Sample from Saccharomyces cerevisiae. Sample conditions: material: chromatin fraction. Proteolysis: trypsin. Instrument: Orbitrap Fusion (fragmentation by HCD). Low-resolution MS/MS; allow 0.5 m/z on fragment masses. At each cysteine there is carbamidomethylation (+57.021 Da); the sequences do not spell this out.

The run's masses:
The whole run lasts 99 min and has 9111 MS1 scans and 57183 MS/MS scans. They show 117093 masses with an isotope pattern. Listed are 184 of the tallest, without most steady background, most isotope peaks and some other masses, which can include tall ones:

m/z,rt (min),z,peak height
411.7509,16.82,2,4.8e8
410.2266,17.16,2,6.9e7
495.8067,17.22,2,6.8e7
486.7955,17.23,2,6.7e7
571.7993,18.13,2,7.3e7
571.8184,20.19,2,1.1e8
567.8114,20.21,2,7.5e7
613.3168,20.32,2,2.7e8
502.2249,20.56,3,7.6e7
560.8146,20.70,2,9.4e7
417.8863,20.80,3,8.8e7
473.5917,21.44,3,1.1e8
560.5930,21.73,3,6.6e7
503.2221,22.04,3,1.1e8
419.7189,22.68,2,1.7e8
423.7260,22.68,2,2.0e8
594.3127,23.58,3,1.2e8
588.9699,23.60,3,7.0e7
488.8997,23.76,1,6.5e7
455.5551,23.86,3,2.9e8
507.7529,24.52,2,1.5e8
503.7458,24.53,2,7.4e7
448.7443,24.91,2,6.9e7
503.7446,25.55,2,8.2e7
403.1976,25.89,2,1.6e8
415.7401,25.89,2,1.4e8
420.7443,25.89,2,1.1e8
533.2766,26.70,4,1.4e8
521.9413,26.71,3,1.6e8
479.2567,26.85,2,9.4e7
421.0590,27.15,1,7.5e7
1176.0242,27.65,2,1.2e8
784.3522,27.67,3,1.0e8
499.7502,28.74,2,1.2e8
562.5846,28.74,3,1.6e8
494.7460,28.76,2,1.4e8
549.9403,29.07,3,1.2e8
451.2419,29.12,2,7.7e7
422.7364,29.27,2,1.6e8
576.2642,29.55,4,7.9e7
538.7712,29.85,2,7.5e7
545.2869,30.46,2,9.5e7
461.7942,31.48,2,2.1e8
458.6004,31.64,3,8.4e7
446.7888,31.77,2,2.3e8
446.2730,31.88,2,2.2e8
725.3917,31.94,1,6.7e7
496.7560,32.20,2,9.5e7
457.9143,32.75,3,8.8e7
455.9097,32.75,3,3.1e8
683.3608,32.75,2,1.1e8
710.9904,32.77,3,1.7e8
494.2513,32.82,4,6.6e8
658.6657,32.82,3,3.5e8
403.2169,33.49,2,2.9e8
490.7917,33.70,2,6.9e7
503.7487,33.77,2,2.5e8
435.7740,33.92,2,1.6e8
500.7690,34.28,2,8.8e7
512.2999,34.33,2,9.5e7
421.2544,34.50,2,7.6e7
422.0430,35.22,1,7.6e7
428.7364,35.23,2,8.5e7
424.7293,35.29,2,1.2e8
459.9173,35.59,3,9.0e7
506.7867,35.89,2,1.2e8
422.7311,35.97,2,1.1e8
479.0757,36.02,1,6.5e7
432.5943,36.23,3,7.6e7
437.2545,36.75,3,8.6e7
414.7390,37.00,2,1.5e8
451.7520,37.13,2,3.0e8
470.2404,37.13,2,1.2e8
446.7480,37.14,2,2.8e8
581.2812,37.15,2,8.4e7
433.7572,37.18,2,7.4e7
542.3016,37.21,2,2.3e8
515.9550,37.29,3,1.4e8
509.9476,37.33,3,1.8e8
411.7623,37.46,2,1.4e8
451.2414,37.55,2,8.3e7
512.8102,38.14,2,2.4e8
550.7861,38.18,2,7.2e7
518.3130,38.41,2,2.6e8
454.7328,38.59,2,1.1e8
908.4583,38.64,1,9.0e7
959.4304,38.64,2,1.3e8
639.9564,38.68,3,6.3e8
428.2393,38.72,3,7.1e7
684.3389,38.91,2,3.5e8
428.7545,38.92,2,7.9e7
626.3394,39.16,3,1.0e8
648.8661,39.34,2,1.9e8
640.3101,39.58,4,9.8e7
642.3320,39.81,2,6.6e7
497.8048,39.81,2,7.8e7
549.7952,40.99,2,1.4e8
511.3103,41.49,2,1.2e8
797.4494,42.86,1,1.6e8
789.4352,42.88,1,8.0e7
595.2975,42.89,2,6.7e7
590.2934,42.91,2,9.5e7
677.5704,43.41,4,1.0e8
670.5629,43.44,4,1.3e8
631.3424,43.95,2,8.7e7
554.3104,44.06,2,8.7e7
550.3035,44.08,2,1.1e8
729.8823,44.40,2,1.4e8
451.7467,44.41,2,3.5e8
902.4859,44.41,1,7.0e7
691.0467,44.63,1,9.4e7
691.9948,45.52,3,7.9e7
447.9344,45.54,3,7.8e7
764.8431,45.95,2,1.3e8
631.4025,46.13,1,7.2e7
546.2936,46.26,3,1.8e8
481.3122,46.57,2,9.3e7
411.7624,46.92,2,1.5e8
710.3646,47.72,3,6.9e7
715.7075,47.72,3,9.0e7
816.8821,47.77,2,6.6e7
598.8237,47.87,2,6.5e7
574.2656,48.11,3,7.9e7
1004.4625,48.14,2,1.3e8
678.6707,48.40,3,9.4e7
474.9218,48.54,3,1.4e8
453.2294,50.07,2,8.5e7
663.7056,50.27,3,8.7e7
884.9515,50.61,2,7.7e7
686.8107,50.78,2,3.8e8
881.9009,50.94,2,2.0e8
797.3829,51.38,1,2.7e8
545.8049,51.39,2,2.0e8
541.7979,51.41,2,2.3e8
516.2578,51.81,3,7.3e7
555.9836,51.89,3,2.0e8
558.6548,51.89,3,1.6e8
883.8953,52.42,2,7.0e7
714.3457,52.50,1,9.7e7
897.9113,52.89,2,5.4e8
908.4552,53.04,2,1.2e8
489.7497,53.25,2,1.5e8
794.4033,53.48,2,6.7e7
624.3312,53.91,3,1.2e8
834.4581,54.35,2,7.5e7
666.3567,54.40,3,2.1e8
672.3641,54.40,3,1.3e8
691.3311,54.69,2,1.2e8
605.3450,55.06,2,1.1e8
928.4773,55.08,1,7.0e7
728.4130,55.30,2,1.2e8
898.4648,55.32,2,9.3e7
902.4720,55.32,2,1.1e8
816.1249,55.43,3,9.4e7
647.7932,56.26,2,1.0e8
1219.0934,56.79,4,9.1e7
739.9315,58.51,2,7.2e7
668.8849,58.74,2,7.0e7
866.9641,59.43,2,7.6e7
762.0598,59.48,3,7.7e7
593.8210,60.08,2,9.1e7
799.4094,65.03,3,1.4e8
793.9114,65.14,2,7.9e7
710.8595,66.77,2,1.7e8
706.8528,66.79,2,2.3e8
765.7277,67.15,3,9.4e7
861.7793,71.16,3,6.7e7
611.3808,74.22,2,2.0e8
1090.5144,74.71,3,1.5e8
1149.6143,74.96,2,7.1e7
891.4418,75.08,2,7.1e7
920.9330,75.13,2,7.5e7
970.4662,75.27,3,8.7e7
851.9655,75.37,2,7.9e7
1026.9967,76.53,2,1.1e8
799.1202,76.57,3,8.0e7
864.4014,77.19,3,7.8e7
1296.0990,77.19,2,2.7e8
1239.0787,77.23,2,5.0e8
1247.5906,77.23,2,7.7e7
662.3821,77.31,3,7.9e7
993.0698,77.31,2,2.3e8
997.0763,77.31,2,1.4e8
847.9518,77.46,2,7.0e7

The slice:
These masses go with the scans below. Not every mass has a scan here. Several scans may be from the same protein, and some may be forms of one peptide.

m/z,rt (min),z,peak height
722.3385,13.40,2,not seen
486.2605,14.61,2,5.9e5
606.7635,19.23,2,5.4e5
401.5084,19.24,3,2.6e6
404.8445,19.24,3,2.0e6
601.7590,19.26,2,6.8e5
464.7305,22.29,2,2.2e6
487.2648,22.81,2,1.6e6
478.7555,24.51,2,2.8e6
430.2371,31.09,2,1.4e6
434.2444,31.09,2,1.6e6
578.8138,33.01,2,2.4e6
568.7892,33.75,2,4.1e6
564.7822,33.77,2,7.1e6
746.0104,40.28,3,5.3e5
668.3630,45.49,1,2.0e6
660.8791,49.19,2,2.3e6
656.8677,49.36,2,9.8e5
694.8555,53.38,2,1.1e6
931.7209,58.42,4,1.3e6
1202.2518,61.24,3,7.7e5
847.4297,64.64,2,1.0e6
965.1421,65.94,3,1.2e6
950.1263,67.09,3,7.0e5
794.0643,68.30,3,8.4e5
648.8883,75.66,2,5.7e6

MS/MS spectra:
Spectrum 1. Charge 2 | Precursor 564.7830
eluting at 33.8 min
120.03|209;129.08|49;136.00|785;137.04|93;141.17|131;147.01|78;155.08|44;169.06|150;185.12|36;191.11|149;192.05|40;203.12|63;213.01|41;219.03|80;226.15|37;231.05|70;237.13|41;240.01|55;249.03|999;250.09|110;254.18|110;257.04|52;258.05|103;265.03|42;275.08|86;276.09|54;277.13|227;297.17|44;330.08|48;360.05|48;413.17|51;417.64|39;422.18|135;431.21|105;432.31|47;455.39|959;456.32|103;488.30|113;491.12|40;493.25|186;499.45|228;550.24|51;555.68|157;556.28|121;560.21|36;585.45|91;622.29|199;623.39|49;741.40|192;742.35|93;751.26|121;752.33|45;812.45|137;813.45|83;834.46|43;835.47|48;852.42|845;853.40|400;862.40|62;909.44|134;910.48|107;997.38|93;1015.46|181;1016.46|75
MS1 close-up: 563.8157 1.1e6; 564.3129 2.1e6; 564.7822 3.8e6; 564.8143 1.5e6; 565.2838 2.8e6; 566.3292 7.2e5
Proposed sequence: LYTEEAFQK (0.99)
Protein: Pre-mRNA-splicing factor ATP-dependent RNA helicase PRP43 (PRP43, P53131)
Labelled peaks:
y1	147.01
y2	275.08
y3	422.18
y4	493.25
y5	622.29
y6	751.26
y7	852.42
y8	1015.46
b2	277.13
y1-18	129.08
y2-18	257.04
y2-17	258.05
y7-18	834.46
b3-18	360.05
a2	249.03
p-18^2+	555.68
imm. F	120.03
imm. Y	136.00
y5 M+1	623.39
y6 M+1	752.33
y7 M+1	853.40
y8 M+1	1016.46

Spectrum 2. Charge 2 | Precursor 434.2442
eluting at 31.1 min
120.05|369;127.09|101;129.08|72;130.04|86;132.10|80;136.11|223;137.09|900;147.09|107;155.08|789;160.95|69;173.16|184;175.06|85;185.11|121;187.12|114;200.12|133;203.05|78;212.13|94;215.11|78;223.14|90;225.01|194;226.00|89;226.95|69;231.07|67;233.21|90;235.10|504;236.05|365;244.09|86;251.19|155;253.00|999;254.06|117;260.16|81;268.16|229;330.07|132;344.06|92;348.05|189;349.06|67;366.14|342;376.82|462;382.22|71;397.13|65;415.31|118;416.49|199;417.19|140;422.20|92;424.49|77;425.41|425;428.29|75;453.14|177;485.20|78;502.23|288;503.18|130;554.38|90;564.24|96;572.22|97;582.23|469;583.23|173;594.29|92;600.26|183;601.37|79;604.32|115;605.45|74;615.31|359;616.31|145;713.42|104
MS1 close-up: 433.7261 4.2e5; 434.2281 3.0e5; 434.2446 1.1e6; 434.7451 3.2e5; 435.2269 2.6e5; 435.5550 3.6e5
Proposed sequence: DHLSFIK[Label:13C(6)15N(2)] (0.99)
Protein: Post-transcriptional regulator MKT1 (MKT1, P40850)
Labelled peaks:
y1	155.08
y2	268.16
y3	415.31
y4	502.23
y5	615.31
y6^2+	376.82
b2	253.00
b3	366.14
b4	453.14
b5	600.26
b6	713.42
y1-18	137.09
y3-18	397.13
y4-17	485.20
b2-18	235.10
b3-18	348.05
b5-18	582.23
a2	225.01
p-18^2+	425.41
imm. F	120.05
y4 M+1	503.18
b5-18 M+1	583.23
b5 M+1	601.37
y5 M+1	616.31

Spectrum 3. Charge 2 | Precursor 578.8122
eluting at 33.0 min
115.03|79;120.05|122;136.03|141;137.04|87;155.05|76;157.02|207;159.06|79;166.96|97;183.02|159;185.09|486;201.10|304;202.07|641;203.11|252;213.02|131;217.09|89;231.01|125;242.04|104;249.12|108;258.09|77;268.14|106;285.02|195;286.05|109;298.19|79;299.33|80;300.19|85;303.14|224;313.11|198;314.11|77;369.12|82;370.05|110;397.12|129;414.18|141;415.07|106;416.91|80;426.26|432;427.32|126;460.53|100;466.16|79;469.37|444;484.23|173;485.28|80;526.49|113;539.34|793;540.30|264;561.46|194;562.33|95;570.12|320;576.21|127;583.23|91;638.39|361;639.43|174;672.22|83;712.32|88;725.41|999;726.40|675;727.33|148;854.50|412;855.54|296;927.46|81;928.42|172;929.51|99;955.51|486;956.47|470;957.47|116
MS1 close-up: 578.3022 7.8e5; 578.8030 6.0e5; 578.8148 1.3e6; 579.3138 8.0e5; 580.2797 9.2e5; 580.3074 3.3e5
Proposed sequence: SNTESVLLQR[Label:13C(6)15N(4)] (0.99)
Protein: Post-transcriptional regulator MKT1 (MKT1, P40850)
Labelled peaks:
y1	185.09
y2	313.11
y3	426.26
y4	539.34
y5	638.39
y6	725.41
y7	854.50
y8	955.51
b2	202.07
b3	303.14
b3-18	285.02
b4-18	414.18
p-18^2+	570.12
y3 M+1	427.32
y4 M+1	540.30
y5 M+1	639.43

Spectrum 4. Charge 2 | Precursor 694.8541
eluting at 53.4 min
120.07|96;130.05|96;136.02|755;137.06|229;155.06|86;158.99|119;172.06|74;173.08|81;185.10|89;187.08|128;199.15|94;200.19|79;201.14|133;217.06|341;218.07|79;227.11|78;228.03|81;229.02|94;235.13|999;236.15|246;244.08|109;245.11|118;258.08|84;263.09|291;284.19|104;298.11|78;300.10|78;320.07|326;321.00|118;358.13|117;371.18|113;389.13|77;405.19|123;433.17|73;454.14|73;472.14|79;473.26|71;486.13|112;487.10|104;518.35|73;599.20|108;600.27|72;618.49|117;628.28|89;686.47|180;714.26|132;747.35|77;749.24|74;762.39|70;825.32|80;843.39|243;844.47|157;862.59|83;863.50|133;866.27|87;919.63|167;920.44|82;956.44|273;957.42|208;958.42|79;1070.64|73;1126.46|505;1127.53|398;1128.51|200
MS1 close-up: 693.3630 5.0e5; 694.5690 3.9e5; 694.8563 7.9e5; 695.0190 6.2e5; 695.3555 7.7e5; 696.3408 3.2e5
Proposed sequence: YVGLLEDIDSEK[Label:13C(6)15N(2)] (0.99)
Protein: Protein SCD6 (SCD6, P45978)
Labelled peaks:
y1	155.06
y2	284.19
y3	371.18
y4	486.13
y5	599.20
y6	714.26
y7	843.39
y8	956.44
y10	1126.46
b2	263.09
b3	320.07
b4	433.17
y7-18	825.32
b2-18	245.11
a2	235.13
a4	405.19
a5	518.35
a7	762.39
y7 M+1	844.47
y8 M+1	957.42
y10 M+1	1127.53

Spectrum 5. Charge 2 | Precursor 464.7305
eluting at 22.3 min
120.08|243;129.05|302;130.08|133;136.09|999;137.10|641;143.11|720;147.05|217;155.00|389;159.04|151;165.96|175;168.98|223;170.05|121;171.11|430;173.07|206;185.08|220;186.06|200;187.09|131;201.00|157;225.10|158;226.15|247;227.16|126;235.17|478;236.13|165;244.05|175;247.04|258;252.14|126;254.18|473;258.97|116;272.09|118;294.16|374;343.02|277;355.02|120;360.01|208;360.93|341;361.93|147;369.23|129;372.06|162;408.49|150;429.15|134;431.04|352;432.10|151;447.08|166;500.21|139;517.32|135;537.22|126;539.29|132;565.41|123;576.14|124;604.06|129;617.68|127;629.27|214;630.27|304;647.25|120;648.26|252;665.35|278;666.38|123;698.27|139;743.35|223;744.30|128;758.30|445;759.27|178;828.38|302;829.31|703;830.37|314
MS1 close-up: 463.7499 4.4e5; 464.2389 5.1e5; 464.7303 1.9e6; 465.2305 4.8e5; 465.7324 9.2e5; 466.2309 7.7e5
Proposed sequence: VAEEMDVK[Label:13C(6)15N(2)] (0.99)
Protein: Pre-mRNA-splicing factor ATP-dependent RNA helicase PRP43 (PRP43, P53131)
Labelled peaks:
y1	155.00
y2	254.18
y3	369.23
y4	500.21
y5	629.27
y6	758.30
y7	829.31
b2	171.11
b4	429.15
a2	143.11
a3	272.09
y6 M+1	759.27
y7 M+1	830.37

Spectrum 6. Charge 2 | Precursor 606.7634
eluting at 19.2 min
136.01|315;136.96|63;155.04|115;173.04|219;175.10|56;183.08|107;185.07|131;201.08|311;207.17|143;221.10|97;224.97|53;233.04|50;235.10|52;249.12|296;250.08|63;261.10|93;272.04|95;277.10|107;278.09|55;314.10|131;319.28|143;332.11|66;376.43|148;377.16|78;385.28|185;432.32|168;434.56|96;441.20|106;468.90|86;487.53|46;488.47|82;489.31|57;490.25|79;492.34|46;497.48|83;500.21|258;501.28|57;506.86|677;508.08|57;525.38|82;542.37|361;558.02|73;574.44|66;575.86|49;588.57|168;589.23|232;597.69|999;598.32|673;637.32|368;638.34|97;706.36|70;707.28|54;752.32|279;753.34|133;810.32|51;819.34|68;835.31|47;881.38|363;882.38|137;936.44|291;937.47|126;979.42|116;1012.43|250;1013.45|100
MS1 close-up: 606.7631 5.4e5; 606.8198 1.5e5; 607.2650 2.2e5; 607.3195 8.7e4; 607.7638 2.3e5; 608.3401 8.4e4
Proposed sequence: EAMEDHDLSR[Label:13C(6)15N(4)] (0.99)
Protein: Pre-mRNA-splicing factor ATP-dependent RNA helicase PRP43 (PRP43, P53131)
Labelled peaks:
y1	185.07
y2	272.04
y3	385.28
y4	500.21
y5	637.32
y5^2+	319.28
y6	752.32
y7	881.38
y7^2+	441.20
y8	1012.43
y8^2+	506.86
y9^2+	542.37
b2	201.08
b3	332.11
y7-18^2+	432.32
b2-18	183.08
b3-18	314.10
b7-18	810.32
a2	173.04
p-18^2+	597.69
y4 M+1	501.28
y5 M+1	638.34
y6 M+1	753.34
y7 M+1	882.38
y8 M+1	1013.45

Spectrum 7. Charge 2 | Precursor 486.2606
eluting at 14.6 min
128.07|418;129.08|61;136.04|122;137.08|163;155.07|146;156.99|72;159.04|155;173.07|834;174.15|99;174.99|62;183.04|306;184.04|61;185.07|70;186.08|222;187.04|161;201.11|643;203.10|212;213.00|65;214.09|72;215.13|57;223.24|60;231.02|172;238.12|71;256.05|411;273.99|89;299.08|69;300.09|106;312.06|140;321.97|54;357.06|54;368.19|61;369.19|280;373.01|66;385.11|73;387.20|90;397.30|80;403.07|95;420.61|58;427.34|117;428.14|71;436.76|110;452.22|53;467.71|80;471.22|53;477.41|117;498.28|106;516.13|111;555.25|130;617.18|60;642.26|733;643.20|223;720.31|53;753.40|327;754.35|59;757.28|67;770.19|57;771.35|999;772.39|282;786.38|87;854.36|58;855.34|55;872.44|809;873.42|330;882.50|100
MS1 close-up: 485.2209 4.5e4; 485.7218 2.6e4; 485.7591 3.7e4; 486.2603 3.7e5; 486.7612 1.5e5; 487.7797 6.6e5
Proposed sequence: VTESGEITK[Label:13C(6)15N(2)] (0.99)
Protein: H/ACA ribonucleoprotein complex subunit NOP10 (NOP10, Q6Q547)
Labelled peaks:
y1	155.07
y2	256.05
y3	369.19
y4	498.28
y5	555.25
y6	642.26
y7	771.35
y8	872.44
y8^2+	436.76
b2	201.11
y1-18	137.08
y2-18	238.12
y8-18	854.36
b2-18	183.04
b3-18	312.06
a2	173.07
p-18^2+	477.41
y6 M+1	643.20
y7 M+1	772.39
y8 M+1	873.42

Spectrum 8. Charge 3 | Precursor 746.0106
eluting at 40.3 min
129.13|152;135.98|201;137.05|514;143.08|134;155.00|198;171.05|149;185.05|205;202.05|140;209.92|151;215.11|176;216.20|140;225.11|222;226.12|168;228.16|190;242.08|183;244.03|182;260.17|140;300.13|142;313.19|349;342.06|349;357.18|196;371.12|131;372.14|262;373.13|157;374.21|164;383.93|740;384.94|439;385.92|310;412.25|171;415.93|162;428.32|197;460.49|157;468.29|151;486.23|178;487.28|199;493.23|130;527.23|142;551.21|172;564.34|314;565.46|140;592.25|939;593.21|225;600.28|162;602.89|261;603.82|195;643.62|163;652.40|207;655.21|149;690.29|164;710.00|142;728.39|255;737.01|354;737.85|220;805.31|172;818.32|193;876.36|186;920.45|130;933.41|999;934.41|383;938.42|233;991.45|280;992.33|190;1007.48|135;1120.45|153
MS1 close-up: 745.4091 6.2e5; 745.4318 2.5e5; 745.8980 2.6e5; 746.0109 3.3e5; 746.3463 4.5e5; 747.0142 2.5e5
Proposed sequence: R[Label:13C(6)15N(4)]YYVPEDPSQDADYDVSAK[Label:13C(6)15N(2)] (0.99)
Protein: Glycogen debranching enzyme (GDB1, Q06625)
Labelled peaks:
y1	155.00
y2	226.12
y3	313.19
y4	412.25
y5	527.23
y6	690.29
y7	805.31
y8	876.36
y9	991.45
y12^2+	652.40
y13^2+	710.00
b3	493.23
b4	592.25
b6	818.32
b7	933.41
y1-18	137.05
a4	564.34
imm. Y	135.98
b4 M+1	593.21
b7 M+1	934.41
y9 M+1	992.33

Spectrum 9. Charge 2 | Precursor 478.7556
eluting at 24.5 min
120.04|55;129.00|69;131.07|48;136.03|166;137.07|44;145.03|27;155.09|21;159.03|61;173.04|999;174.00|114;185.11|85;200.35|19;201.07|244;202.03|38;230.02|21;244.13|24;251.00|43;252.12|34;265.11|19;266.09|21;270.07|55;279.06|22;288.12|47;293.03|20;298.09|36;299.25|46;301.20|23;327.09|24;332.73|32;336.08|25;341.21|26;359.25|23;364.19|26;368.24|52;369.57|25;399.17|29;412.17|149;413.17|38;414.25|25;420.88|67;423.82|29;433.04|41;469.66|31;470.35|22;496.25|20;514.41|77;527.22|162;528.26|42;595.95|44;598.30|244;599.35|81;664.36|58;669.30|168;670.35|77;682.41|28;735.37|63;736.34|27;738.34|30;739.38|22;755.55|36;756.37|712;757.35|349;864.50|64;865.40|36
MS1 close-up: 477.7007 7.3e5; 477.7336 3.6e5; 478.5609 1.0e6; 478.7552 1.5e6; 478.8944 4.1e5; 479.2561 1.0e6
Proposed sequence: SLSAADNIR[Label:13C(6)15N(4)] (0.99)
Protein: Pre-mRNA-splicing factor ATP-dependent RNA helicase PRP43 (PRP43, P53131)
Labelled peaks:
y1	185.11
y2	298.09
y3	412.17
y4	527.22
y5	598.30
y6	669.30
y7	756.37
b2	201.07
b3	288.12
b4	359.25
y7-18	738.34
b3-18	270.07
b4-18	341.21
a2	173.04
y3 M+1	413.17
y4 M+1	528.26
y5 M+1	599.35
y6 M+1	670.35
y7 M+1	757.35

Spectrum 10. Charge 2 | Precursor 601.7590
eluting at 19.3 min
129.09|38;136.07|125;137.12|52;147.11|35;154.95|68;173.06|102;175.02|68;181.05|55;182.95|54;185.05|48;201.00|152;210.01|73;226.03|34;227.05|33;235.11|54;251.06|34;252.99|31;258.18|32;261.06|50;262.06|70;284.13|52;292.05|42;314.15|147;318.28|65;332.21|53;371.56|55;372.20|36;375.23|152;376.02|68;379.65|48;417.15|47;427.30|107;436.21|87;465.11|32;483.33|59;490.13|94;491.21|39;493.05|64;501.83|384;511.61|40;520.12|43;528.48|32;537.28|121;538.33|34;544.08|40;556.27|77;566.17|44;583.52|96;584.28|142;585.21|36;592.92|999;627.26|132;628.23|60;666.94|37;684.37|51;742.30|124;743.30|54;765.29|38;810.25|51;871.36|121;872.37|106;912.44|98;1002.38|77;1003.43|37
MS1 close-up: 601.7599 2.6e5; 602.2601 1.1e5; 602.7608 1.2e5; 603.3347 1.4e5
Relative to scan 6, this peptide measures about 10.01 Da lighter. The peaks in common include that scan's b2 and b3. Shifted by that mass: that scan's y1 to 175.02, y2 to 262.06, y3 to 375.23, y4 to 490.13, y5 to 627.26.
Proposed sequence: EAMEDHDLSR (0.99)
Protein: Pre-mRNA-splicing factor ATP-dependent RNA helicase PRP43 (PRP43, P53131)
Labelled peaks:
y1	175.02
y2	262.06
y3	375.23
y4	490.13
y5	627.26
y6	742.30
y7	871.36
y7^2+	436.21
y8	1002.38
y8^2+	501.83
y9^2+	537.28
b2	201.00
b3	332.21
y7-18^2+	427.30
b2-18	182.95
b7-18	810.25
a2	173.06
b3-18 or y5^2+	314.15
p-18^2+	592.92
y4 M+1	491.21
y5 M+1	628.23
y6 M+1	743.30
y8 M+1	1003.43

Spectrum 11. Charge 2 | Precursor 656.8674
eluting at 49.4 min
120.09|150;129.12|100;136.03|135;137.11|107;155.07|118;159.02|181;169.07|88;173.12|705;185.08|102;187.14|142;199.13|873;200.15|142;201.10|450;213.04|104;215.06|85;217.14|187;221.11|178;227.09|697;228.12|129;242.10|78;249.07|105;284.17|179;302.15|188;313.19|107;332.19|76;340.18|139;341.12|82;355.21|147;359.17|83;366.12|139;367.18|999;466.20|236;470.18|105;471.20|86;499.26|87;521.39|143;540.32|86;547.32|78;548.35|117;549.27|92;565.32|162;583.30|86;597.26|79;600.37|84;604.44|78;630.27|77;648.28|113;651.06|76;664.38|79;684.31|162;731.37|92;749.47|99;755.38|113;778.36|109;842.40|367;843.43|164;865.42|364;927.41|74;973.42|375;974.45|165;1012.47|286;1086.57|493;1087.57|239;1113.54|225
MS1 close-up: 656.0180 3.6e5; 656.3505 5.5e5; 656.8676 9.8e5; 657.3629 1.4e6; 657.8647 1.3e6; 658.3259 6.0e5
Proposed sequence: IIIMSATLDAEK[Label:13C(6)15N(2)] (0.99)
Protein: Pre-mRNA-splicing factor ATP-dependent RNA helicase PRP43 (PRP43, P53131)
Labelled peaks:
y1	155.07
y2	284.17
y3	355.21
y4	470.18
y5	583.30
y6	684.31
y7	755.38
y8	842.40
y9	973.42
y10	1086.57
y11^2+	600.37
b2	227.09
b3	340.18
y5-18	565.32
b5-18	540.32
a2	199.13
y9 M+1	974.45
y10 M+1	1087.57

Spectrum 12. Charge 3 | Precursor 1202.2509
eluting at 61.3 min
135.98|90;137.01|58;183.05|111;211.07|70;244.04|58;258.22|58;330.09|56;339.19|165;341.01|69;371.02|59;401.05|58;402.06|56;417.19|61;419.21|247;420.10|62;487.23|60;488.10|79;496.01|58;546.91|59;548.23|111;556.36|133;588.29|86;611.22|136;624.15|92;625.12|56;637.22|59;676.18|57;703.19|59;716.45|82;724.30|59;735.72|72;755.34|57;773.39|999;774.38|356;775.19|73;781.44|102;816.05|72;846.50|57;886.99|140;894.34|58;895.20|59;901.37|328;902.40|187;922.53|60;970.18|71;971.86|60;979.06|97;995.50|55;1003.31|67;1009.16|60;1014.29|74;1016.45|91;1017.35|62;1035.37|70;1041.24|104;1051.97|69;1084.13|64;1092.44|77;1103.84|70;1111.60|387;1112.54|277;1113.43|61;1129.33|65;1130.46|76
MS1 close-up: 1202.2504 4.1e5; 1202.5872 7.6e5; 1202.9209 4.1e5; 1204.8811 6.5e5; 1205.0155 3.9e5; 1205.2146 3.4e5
Proposed sequence: SRGWTQWNNLISSNQNSYIDQPIQPQEPFR at M+1 (0.98)
Protein: Post-transcriptional regulator MKT1 (MKT1, P40850)
Labelled peaks:
y3	419.21
y4	548.23
y6	773.39
y7	901.37
y9	1111.60
y9^2+	556.36
b4	487.23
b5	588.29
b6	716.45
b8	1016.45
b9	1130.46
b15^2+	886.99
y6-18	755.34
imm. Y	135.98
y3 M+1	420.10
y6 M+1	774.38
b8 M+1	1017.35
y9 M+1	1112.54

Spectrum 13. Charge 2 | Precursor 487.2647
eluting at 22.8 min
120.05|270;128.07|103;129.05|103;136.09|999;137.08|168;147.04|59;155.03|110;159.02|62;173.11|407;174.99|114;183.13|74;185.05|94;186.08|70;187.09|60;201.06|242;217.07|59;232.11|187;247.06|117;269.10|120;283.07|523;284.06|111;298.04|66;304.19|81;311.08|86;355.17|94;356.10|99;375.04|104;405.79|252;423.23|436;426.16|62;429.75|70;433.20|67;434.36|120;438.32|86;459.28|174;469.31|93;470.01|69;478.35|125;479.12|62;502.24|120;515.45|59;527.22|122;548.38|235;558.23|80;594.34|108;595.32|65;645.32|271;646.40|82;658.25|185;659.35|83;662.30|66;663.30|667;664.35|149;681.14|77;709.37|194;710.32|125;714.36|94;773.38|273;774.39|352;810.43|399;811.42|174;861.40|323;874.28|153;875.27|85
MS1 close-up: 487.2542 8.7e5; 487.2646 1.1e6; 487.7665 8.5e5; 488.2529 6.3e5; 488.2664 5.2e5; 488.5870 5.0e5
Proposed sequence: YFDNIR[Label:13C(6)15N(4)]K[Label:13C(6)15N(2)] (0.99)
Protein: Pre-mRNA-splicing factor ATP-dependent RNA helicase PRP43 (PRP43, P53131)
Labelled peaks:
y1	155.03
y3	434.36
y4	548.38
y5	663.30
y6	810.43
y6^2+	405.79
b2	311.08
b3	426.16
y2-17	304.19
y5-18	645.32
a2	283.07
p-18^2+	478.35
imm. F	120.05
y5-18 M+1	646.40
y5 M+1	664.35
y6 M+1	811.42

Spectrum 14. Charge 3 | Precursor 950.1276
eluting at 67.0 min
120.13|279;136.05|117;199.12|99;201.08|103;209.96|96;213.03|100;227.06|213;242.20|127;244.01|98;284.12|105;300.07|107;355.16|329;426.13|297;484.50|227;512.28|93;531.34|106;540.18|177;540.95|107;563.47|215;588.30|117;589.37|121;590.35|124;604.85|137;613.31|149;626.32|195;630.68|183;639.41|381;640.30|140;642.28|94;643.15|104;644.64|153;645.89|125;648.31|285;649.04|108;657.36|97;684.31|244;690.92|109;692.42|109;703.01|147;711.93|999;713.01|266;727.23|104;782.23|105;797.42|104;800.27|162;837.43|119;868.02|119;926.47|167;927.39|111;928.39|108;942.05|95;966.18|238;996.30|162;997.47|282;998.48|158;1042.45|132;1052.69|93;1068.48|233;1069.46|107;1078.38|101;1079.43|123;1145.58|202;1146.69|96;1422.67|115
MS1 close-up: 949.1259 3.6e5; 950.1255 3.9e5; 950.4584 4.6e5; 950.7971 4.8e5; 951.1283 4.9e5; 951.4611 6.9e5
Proposed sequence: FSSEHPDPVETSIPEQAAEIAEELSK[Label:13C(6)15N(2)] (0.99)
Protein: Pre-mRNA-splicing factor ATP-dependent RNA helicase PRP43 (PRP43, P53131)
Labelled peaks:
y2	242.20
y3	355.16
y5	613.31
y6	684.31
y7	797.42
y8	926.47
y9	997.47
y10	1068.48
y13	1422.67
y13^2+	711.93
b5	588.30
b7	800.27
b9	996.30
b10^2+	563.47
b12^2+	657.36
b7-18	782.23
y8 M+1	927.39
y9 M+1	998.48
y10 M+1	1069.46

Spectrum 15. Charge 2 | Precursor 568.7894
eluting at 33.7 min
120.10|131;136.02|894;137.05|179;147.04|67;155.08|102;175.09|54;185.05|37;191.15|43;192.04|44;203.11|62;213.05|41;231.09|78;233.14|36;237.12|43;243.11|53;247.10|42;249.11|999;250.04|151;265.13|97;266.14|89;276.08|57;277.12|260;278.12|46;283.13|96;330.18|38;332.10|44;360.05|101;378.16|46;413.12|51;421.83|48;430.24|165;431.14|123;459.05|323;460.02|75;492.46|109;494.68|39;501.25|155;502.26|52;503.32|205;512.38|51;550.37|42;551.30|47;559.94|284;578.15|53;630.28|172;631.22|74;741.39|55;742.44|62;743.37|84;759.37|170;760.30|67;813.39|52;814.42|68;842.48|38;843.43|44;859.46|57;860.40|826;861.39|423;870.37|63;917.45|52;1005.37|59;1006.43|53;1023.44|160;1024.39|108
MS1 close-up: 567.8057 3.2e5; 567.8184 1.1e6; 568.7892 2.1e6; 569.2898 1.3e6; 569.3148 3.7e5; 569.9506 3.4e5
Compared with scan 1, the neutral mass is about 8.01 Da heavier. The peaks in common include that scan's b2. Shifted by that mass: scan 1's y1 to 155.08, y2 to 283.13, y3 to 430.24, y4 to 501.25, y5 to 630.28.
Proposed sequence: LYTEEAFQK[Label:13C(6)15N(2)] (0.99)
Protein: Pre-mRNA-splicing factor ATP-dependent RNA helicase PRP43 (PRP43, P53131)
Labelled peaks:
y1	155.08
y2	283.13
y3	430.24
y4	501.25
y5	630.28
y6	759.37
y7	860.40
y8	1023.44
y8^2+	512.38
b2	277.12
b3	378.16
y2-18	265.13
y3-17	413.12
y6-18	741.39
y7-17	843.43
y8-18	1005.37
y8-18^2+	503.32
b3-18	360.05
a2	249.11
p-18^2+	559.94
imm. F	120.10
imm. Y	136.02
y4 M+1	502.26
y5 M+1	631.22
y6 M+1	760.30
y7 M+1	861.39
y8 M+1	1024.39

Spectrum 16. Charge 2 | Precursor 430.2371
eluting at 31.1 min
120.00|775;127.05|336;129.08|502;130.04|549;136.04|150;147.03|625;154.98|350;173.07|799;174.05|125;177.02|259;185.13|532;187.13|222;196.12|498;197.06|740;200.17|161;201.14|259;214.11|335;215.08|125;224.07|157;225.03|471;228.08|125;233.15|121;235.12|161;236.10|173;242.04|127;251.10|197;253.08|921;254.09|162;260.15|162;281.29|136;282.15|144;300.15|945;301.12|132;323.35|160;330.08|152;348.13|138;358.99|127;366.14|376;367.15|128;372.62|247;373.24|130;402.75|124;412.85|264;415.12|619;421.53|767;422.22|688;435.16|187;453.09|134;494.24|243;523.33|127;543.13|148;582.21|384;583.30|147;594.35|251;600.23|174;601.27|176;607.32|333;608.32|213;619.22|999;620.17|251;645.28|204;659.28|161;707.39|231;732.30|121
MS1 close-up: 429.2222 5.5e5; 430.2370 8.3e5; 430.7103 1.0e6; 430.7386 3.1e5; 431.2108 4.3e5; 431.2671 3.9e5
Relative to scan 2, this peptide measures about 8.01 Da lighter. The peaks in common include that scan's b2, b3, b4 and b5. Moved by the same mass: scan 2's y1 to 147.03, y2 to 260.15, y4 to 494.24, y5 to 607.32.
Proposed sequence: DHLSFIK (0.99)
Protein: Post-transcriptional regulator MKT1 (MKT1, P40850)
Labelled peaks:
y1	147.03
y2	260.15
y4	494.24
y5	607.32
b2	253.08
b3	366.14
b4	453.09
b5	600.23
y1-18	129.08
b2-18	235.12
b3-18	348.13
b4-18	435.16
a2	225.03
p-18^2+	421.53
imm. F	120.00
b3 M+1	367.15

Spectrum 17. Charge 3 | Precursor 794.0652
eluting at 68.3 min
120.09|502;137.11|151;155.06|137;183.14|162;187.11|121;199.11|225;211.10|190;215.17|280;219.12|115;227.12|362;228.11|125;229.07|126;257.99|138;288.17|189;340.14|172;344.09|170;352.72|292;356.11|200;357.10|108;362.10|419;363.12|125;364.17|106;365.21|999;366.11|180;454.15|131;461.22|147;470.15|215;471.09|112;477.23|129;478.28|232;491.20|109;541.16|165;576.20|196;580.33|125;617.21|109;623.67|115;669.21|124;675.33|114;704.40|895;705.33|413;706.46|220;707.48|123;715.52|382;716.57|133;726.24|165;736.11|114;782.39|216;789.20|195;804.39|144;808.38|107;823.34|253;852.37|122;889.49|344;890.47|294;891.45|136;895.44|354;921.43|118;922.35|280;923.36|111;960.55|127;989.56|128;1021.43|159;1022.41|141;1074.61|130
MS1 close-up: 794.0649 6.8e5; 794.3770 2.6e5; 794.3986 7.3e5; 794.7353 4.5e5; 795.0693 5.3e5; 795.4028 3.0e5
Proposed sequence: DTGKVELFVQEIVVSEEDSEK (0.90)
Protein: Post-transcriptional regulator MKT1 (MKT1, P40850)
Labelled peaks:
y4	478.28
y6	736.11
y7	823.34
y8	922.35
y9	1021.43
b9	989.56
y4-17	461.22
b2-18	199.11
imm. F	120.09
y8 M+1	923.36

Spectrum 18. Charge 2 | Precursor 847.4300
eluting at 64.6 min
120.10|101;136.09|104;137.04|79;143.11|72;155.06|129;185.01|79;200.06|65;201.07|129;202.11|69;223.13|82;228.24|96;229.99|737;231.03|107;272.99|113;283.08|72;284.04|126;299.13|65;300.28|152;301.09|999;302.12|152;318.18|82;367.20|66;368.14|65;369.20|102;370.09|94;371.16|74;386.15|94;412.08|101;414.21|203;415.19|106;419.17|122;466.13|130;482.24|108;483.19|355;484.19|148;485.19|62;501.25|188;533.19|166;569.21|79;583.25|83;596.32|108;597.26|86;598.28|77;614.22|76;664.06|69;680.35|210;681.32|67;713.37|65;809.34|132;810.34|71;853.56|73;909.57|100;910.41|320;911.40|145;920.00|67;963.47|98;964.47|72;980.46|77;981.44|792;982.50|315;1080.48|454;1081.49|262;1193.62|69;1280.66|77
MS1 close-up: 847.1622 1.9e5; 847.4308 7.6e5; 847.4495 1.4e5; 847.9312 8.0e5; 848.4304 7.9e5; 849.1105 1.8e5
Proposed sequence: NDALSLVATEFNTYK[Label:13C(6)15N(2)] (0.99)
Protein: Post-transcriptional regulator MKT1 (MKT1, P40850)
Labelled peaks:
y1	155.06
y2	318.18
y3	419.17
y4	533.19
y5	680.35
y6	809.34
y7	910.41
y8	981.44
y9	1080.48
y10	1193.62
y11	1280.66
b2	229.99
b3	301.09
b4	414.21
b5	501.25
b6	614.22
b7	713.37
y8-18	963.47
y8-18^2+	482.24
b3-18	283.08
b3-17	284.04
b5-18	483.19
b6-18	596.32
a3	272.99
a4	386.15
imm. F	120.10
imm. Y	136.09
y5 M+1	681.32
y6 M+1	810.34
y7 M+1	911.40
y8 M+1	982.50
y9 M+1	1081.49

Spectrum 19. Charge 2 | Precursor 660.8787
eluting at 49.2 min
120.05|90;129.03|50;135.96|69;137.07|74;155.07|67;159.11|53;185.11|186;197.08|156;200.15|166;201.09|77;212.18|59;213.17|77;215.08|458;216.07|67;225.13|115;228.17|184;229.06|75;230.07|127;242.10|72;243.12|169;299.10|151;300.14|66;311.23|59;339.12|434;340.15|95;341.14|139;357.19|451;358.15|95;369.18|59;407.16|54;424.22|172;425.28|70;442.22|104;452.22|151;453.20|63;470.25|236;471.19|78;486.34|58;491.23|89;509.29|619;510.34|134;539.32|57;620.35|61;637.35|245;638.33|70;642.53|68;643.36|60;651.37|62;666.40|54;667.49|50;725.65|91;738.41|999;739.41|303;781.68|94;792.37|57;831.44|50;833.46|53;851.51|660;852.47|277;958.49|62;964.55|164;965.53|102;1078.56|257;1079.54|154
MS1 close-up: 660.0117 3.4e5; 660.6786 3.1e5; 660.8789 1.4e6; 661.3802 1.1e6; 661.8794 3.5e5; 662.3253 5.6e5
Proposed sequence: EINLLTQPINR[Label:13C(6)15N(4)] (0.99)
Protein: Post-transcriptional regulator MKT1 (MKT1, P40850)
Labelled peaks:
y1	185.11
y2	299.10
y4	509.29
y5	637.35
y6	738.41
y7	851.51
y8	964.55
y9	1078.56
b2	243.12
b3	357.19
b4	470.25
y4-18	491.23
y5-17	620.35
y7-18	833.46
b2-18	225.13
b3-18	339.12
b4-18	452.22
b6-18	666.40
a2	215.08
a4	442.22
b3 M+1	358.15
b4 M+1	471.19
y4 M+1	510.34
y5 M+1	638.33
y6 M+1	739.41
y7 M+1	852.47
y8 M+1	965.53
y9 M+1	1079.54

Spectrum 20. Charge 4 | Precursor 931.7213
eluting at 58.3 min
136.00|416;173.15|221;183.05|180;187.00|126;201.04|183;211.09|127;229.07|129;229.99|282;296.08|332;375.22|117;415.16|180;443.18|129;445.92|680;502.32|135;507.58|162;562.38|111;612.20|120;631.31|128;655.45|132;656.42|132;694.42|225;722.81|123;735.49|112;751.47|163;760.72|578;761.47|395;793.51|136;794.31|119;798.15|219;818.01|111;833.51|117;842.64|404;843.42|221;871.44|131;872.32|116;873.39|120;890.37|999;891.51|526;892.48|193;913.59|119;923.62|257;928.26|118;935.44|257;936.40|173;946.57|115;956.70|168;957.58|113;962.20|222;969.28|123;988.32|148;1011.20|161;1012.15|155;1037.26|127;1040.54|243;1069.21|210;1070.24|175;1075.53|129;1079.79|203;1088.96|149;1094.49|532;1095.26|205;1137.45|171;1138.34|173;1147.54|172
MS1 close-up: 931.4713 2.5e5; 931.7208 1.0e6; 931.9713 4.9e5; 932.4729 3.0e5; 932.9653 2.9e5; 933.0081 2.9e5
Proposed sequence: ISLEGDQLVREEGCGPLSVYPLYGSLPPHQQQR at M+1 (0.98)
Protein: Pre-mRNA-splicing factor ATP-dependent RNA helicase PRP43 (PRP43, P53131)
Labelled peaks:
y6	793.51
y7	890.37
y7^2+	445.92
y8^2+	502.32
y10	1147.54
y14^2+	842.64
y16^2+	935.44
y18^2+	1040.54
y19^2+	1069.21
y24^3+	923.62
y25^3+	956.70
y28^3+	1075.53
y30^3+	1137.45
b2	201.04
b4	443.18
y7-17	873.39
b2-18	183.05
b3-18	296.08
b18-18^2+	962.20
a2	173.15
y29^3+ or b10-17	1094.49
imm. Y	136.00
y7 M+1	891.51

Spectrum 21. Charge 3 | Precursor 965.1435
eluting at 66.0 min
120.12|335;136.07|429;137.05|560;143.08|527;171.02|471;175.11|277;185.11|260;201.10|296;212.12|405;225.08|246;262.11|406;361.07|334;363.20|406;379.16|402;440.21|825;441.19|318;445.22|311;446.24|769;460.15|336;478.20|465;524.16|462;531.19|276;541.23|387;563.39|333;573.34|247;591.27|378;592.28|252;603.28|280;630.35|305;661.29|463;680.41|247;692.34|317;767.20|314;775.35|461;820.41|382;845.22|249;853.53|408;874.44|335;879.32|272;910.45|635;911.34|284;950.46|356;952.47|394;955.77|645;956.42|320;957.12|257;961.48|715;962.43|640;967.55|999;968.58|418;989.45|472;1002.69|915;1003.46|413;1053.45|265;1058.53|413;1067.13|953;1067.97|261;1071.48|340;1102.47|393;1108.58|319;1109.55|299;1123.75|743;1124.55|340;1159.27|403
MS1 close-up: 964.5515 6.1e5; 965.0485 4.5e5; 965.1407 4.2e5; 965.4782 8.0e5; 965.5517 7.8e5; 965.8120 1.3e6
Proposed sequence: GLVGSYAIEALNNCTLDIDVNHYVSR (0.99)
Protein: Post-transcriptional regulator MKT1 (MKT1, P40850)
Labelled peaks:
y1	175.11
y2	262.11
y3	361.07
y4	524.16
y5	661.29
y6	775.35
y7	874.44
y8	989.45
y9	1102.47
y13^3+	531.19
y14^2+	853.53
y15^2+	910.45
y17^2+	1002.69
y18^2+	1067.13
y19^2+	1123.75
y20^2+	1159.27
b2	171.02
b10	961.48
a2	143.08
imm. Y	136.07

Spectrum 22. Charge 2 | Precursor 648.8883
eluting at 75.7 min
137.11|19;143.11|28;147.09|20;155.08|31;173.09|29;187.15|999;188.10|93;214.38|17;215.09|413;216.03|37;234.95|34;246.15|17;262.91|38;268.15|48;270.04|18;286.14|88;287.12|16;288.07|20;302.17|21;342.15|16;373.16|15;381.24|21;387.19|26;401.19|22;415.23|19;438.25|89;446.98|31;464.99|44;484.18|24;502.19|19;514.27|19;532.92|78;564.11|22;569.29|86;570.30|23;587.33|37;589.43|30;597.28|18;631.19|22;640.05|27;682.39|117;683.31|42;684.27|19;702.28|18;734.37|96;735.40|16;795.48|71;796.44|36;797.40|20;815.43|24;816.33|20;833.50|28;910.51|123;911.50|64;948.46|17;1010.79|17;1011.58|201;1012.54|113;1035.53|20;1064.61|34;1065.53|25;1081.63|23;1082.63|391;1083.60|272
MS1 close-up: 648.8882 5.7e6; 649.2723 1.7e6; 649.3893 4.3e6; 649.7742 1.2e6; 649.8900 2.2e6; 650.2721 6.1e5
Proposed sequence: TLATDILMGLLK[Label:13C(6)15N(2)] (0.99)
Protein: Pre-mRNA-splicing factor ATP-dependent RNA helicase PRP43 (PRP43, P53131)
Labelled peaks:
y1	155.08
y3	381.24
y4	438.25
y5	569.29
y6	682.39
y7	795.48
y8	910.51
y9	1011.58
y10	1082.63
b2	215.09
b3	286.14
b4	387.19
b5	502.19
y10-18	1064.61
b5-18	484.18
b6-18	597.28
a2	187.15
a6	587.33
y5 M+1	570.30
y6 M+1	683.31
y7 M+1	796.44
y8 M+1	911.50
y9 M+1	1012.54
y10 M+1	1083.60

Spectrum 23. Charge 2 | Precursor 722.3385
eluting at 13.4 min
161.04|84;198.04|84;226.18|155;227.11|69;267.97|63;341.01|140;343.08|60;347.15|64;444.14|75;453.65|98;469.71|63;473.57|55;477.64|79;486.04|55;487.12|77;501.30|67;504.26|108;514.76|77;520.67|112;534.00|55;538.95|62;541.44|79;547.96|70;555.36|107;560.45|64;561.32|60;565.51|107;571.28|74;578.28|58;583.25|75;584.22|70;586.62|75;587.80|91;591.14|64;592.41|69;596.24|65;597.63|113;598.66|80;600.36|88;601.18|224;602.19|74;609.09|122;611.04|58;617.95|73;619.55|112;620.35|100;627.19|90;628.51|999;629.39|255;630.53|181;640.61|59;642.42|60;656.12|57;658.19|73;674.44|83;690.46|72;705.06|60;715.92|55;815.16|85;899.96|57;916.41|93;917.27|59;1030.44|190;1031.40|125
Proposed sequence: STPQDTNVNSQSR[Label:13C(6)15N(4)] (0.65)
Protein: Protein SCD6 (SCD6, P45978), if the peptide is right
Labelled peaks:
y4	487.12
y5	601.18
y9	1030.44
y11^2+	628.51
y5-18	583.25
b3-18	267.97
a2	161.04
a5	501.30
y5 M+1	602.19
y9 M+1	1031.40

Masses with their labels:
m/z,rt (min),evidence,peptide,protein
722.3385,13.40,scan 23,STPQDTNVNSQSR[Label:13C(6)15N(4)] (uncertain),"SCD6, if the peptide is right"
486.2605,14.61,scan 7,VTESGEITK[Label:13C(6)15N(2)],NOP10
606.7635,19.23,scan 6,EAMEDHDLSR[Label:13C(6)15N(4)],PRP43
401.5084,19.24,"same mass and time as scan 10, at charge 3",EAMEDHDLSR,PRP43
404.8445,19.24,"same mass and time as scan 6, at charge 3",EAMEDHDLSR[Label:13C(6)15N(4)],PRP43
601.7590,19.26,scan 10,EAMEDHDLSR,PRP43
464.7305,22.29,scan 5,VAEEMDVK[Label:13C(6)15N(2)],PRP43
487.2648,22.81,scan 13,YFDNIR[Label:13C(6)15N(4)]K[Label:13C(6)15N(2)],PRP43
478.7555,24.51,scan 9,SLSAADNIR[Label:13C(6)15N(4)],PRP43
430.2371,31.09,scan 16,DHLSFIK,MKT1
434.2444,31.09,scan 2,DHLSFIK[Label:13C(6)15N(2)],MKT1
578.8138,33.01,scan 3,SNTESVLLQR[Label:13C(6)15N(4)],MKT1
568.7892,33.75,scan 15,LYTEEAFQK[Label:13C(6)15N(2)],PRP43
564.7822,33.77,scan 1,LYTEEAFQK,PRP43
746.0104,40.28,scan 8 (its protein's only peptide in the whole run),R[Label:13C(6)15N(4)]YYVPEDPSQDADYDVSAK[Label:13C(6)15N(2)],GDB1 (rests on one peptide)
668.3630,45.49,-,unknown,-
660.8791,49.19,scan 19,EINLLTQPINR[Label:13C(6)15N(4)],MKT1
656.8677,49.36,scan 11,IIIMSATLDAEK[Label:13C(6)15N(2)],PRP43
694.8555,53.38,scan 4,YVGLLEDIDSEK[Label:13C(6)15N(2)],SCD6
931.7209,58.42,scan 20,ISLEGDQLVREEGCGPLSVYPLYGSLPPHQQQR at M+1,PRP43
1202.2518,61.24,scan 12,SRGWTQWNNLISSNQNSYIDQPIQPQEPFR at M+1,MKT1
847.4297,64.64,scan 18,NDALSLVATEFNTYK[Label:13C(6)15N(2)],MKT1
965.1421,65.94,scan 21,GLVGSYAIEALNNCTLDIDVNHYVSR,MKT1
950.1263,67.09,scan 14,FSSEHPDPVETSIPEQAAEIAEELSK[Label:13C(6)15N(2)],PRP43
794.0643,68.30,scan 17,DTGKVELFVQEIVVSEEDSEK,MKT1
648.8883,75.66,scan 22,TLATDILMGLLK[Label:13C(6)15N(2)],PRP43

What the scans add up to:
- Scans 1, 5, 6, 9, 10, 11, 13, 14, 15, 20 and 22: 9 peptides of Pre-mRNA-splicing factor ATP-dependent RNA helicase PRP43 (PRP43, P53131). These scans cover residues 7-32, 160-167, 199-208, 221-232, 243-254, 323-355, 439-447, 612-620 and 644-650 of its 767 residues.
- Scans 2, 3, 12, 16, 17, 18, 19 and 21: 7 peptides of Post-transcriptional regulator MKT1 (MKT1, P40850). These scans cover residues 14-39, 121-160, 330-350, 467-477, 689-695 and 763-777 of its 830 residues.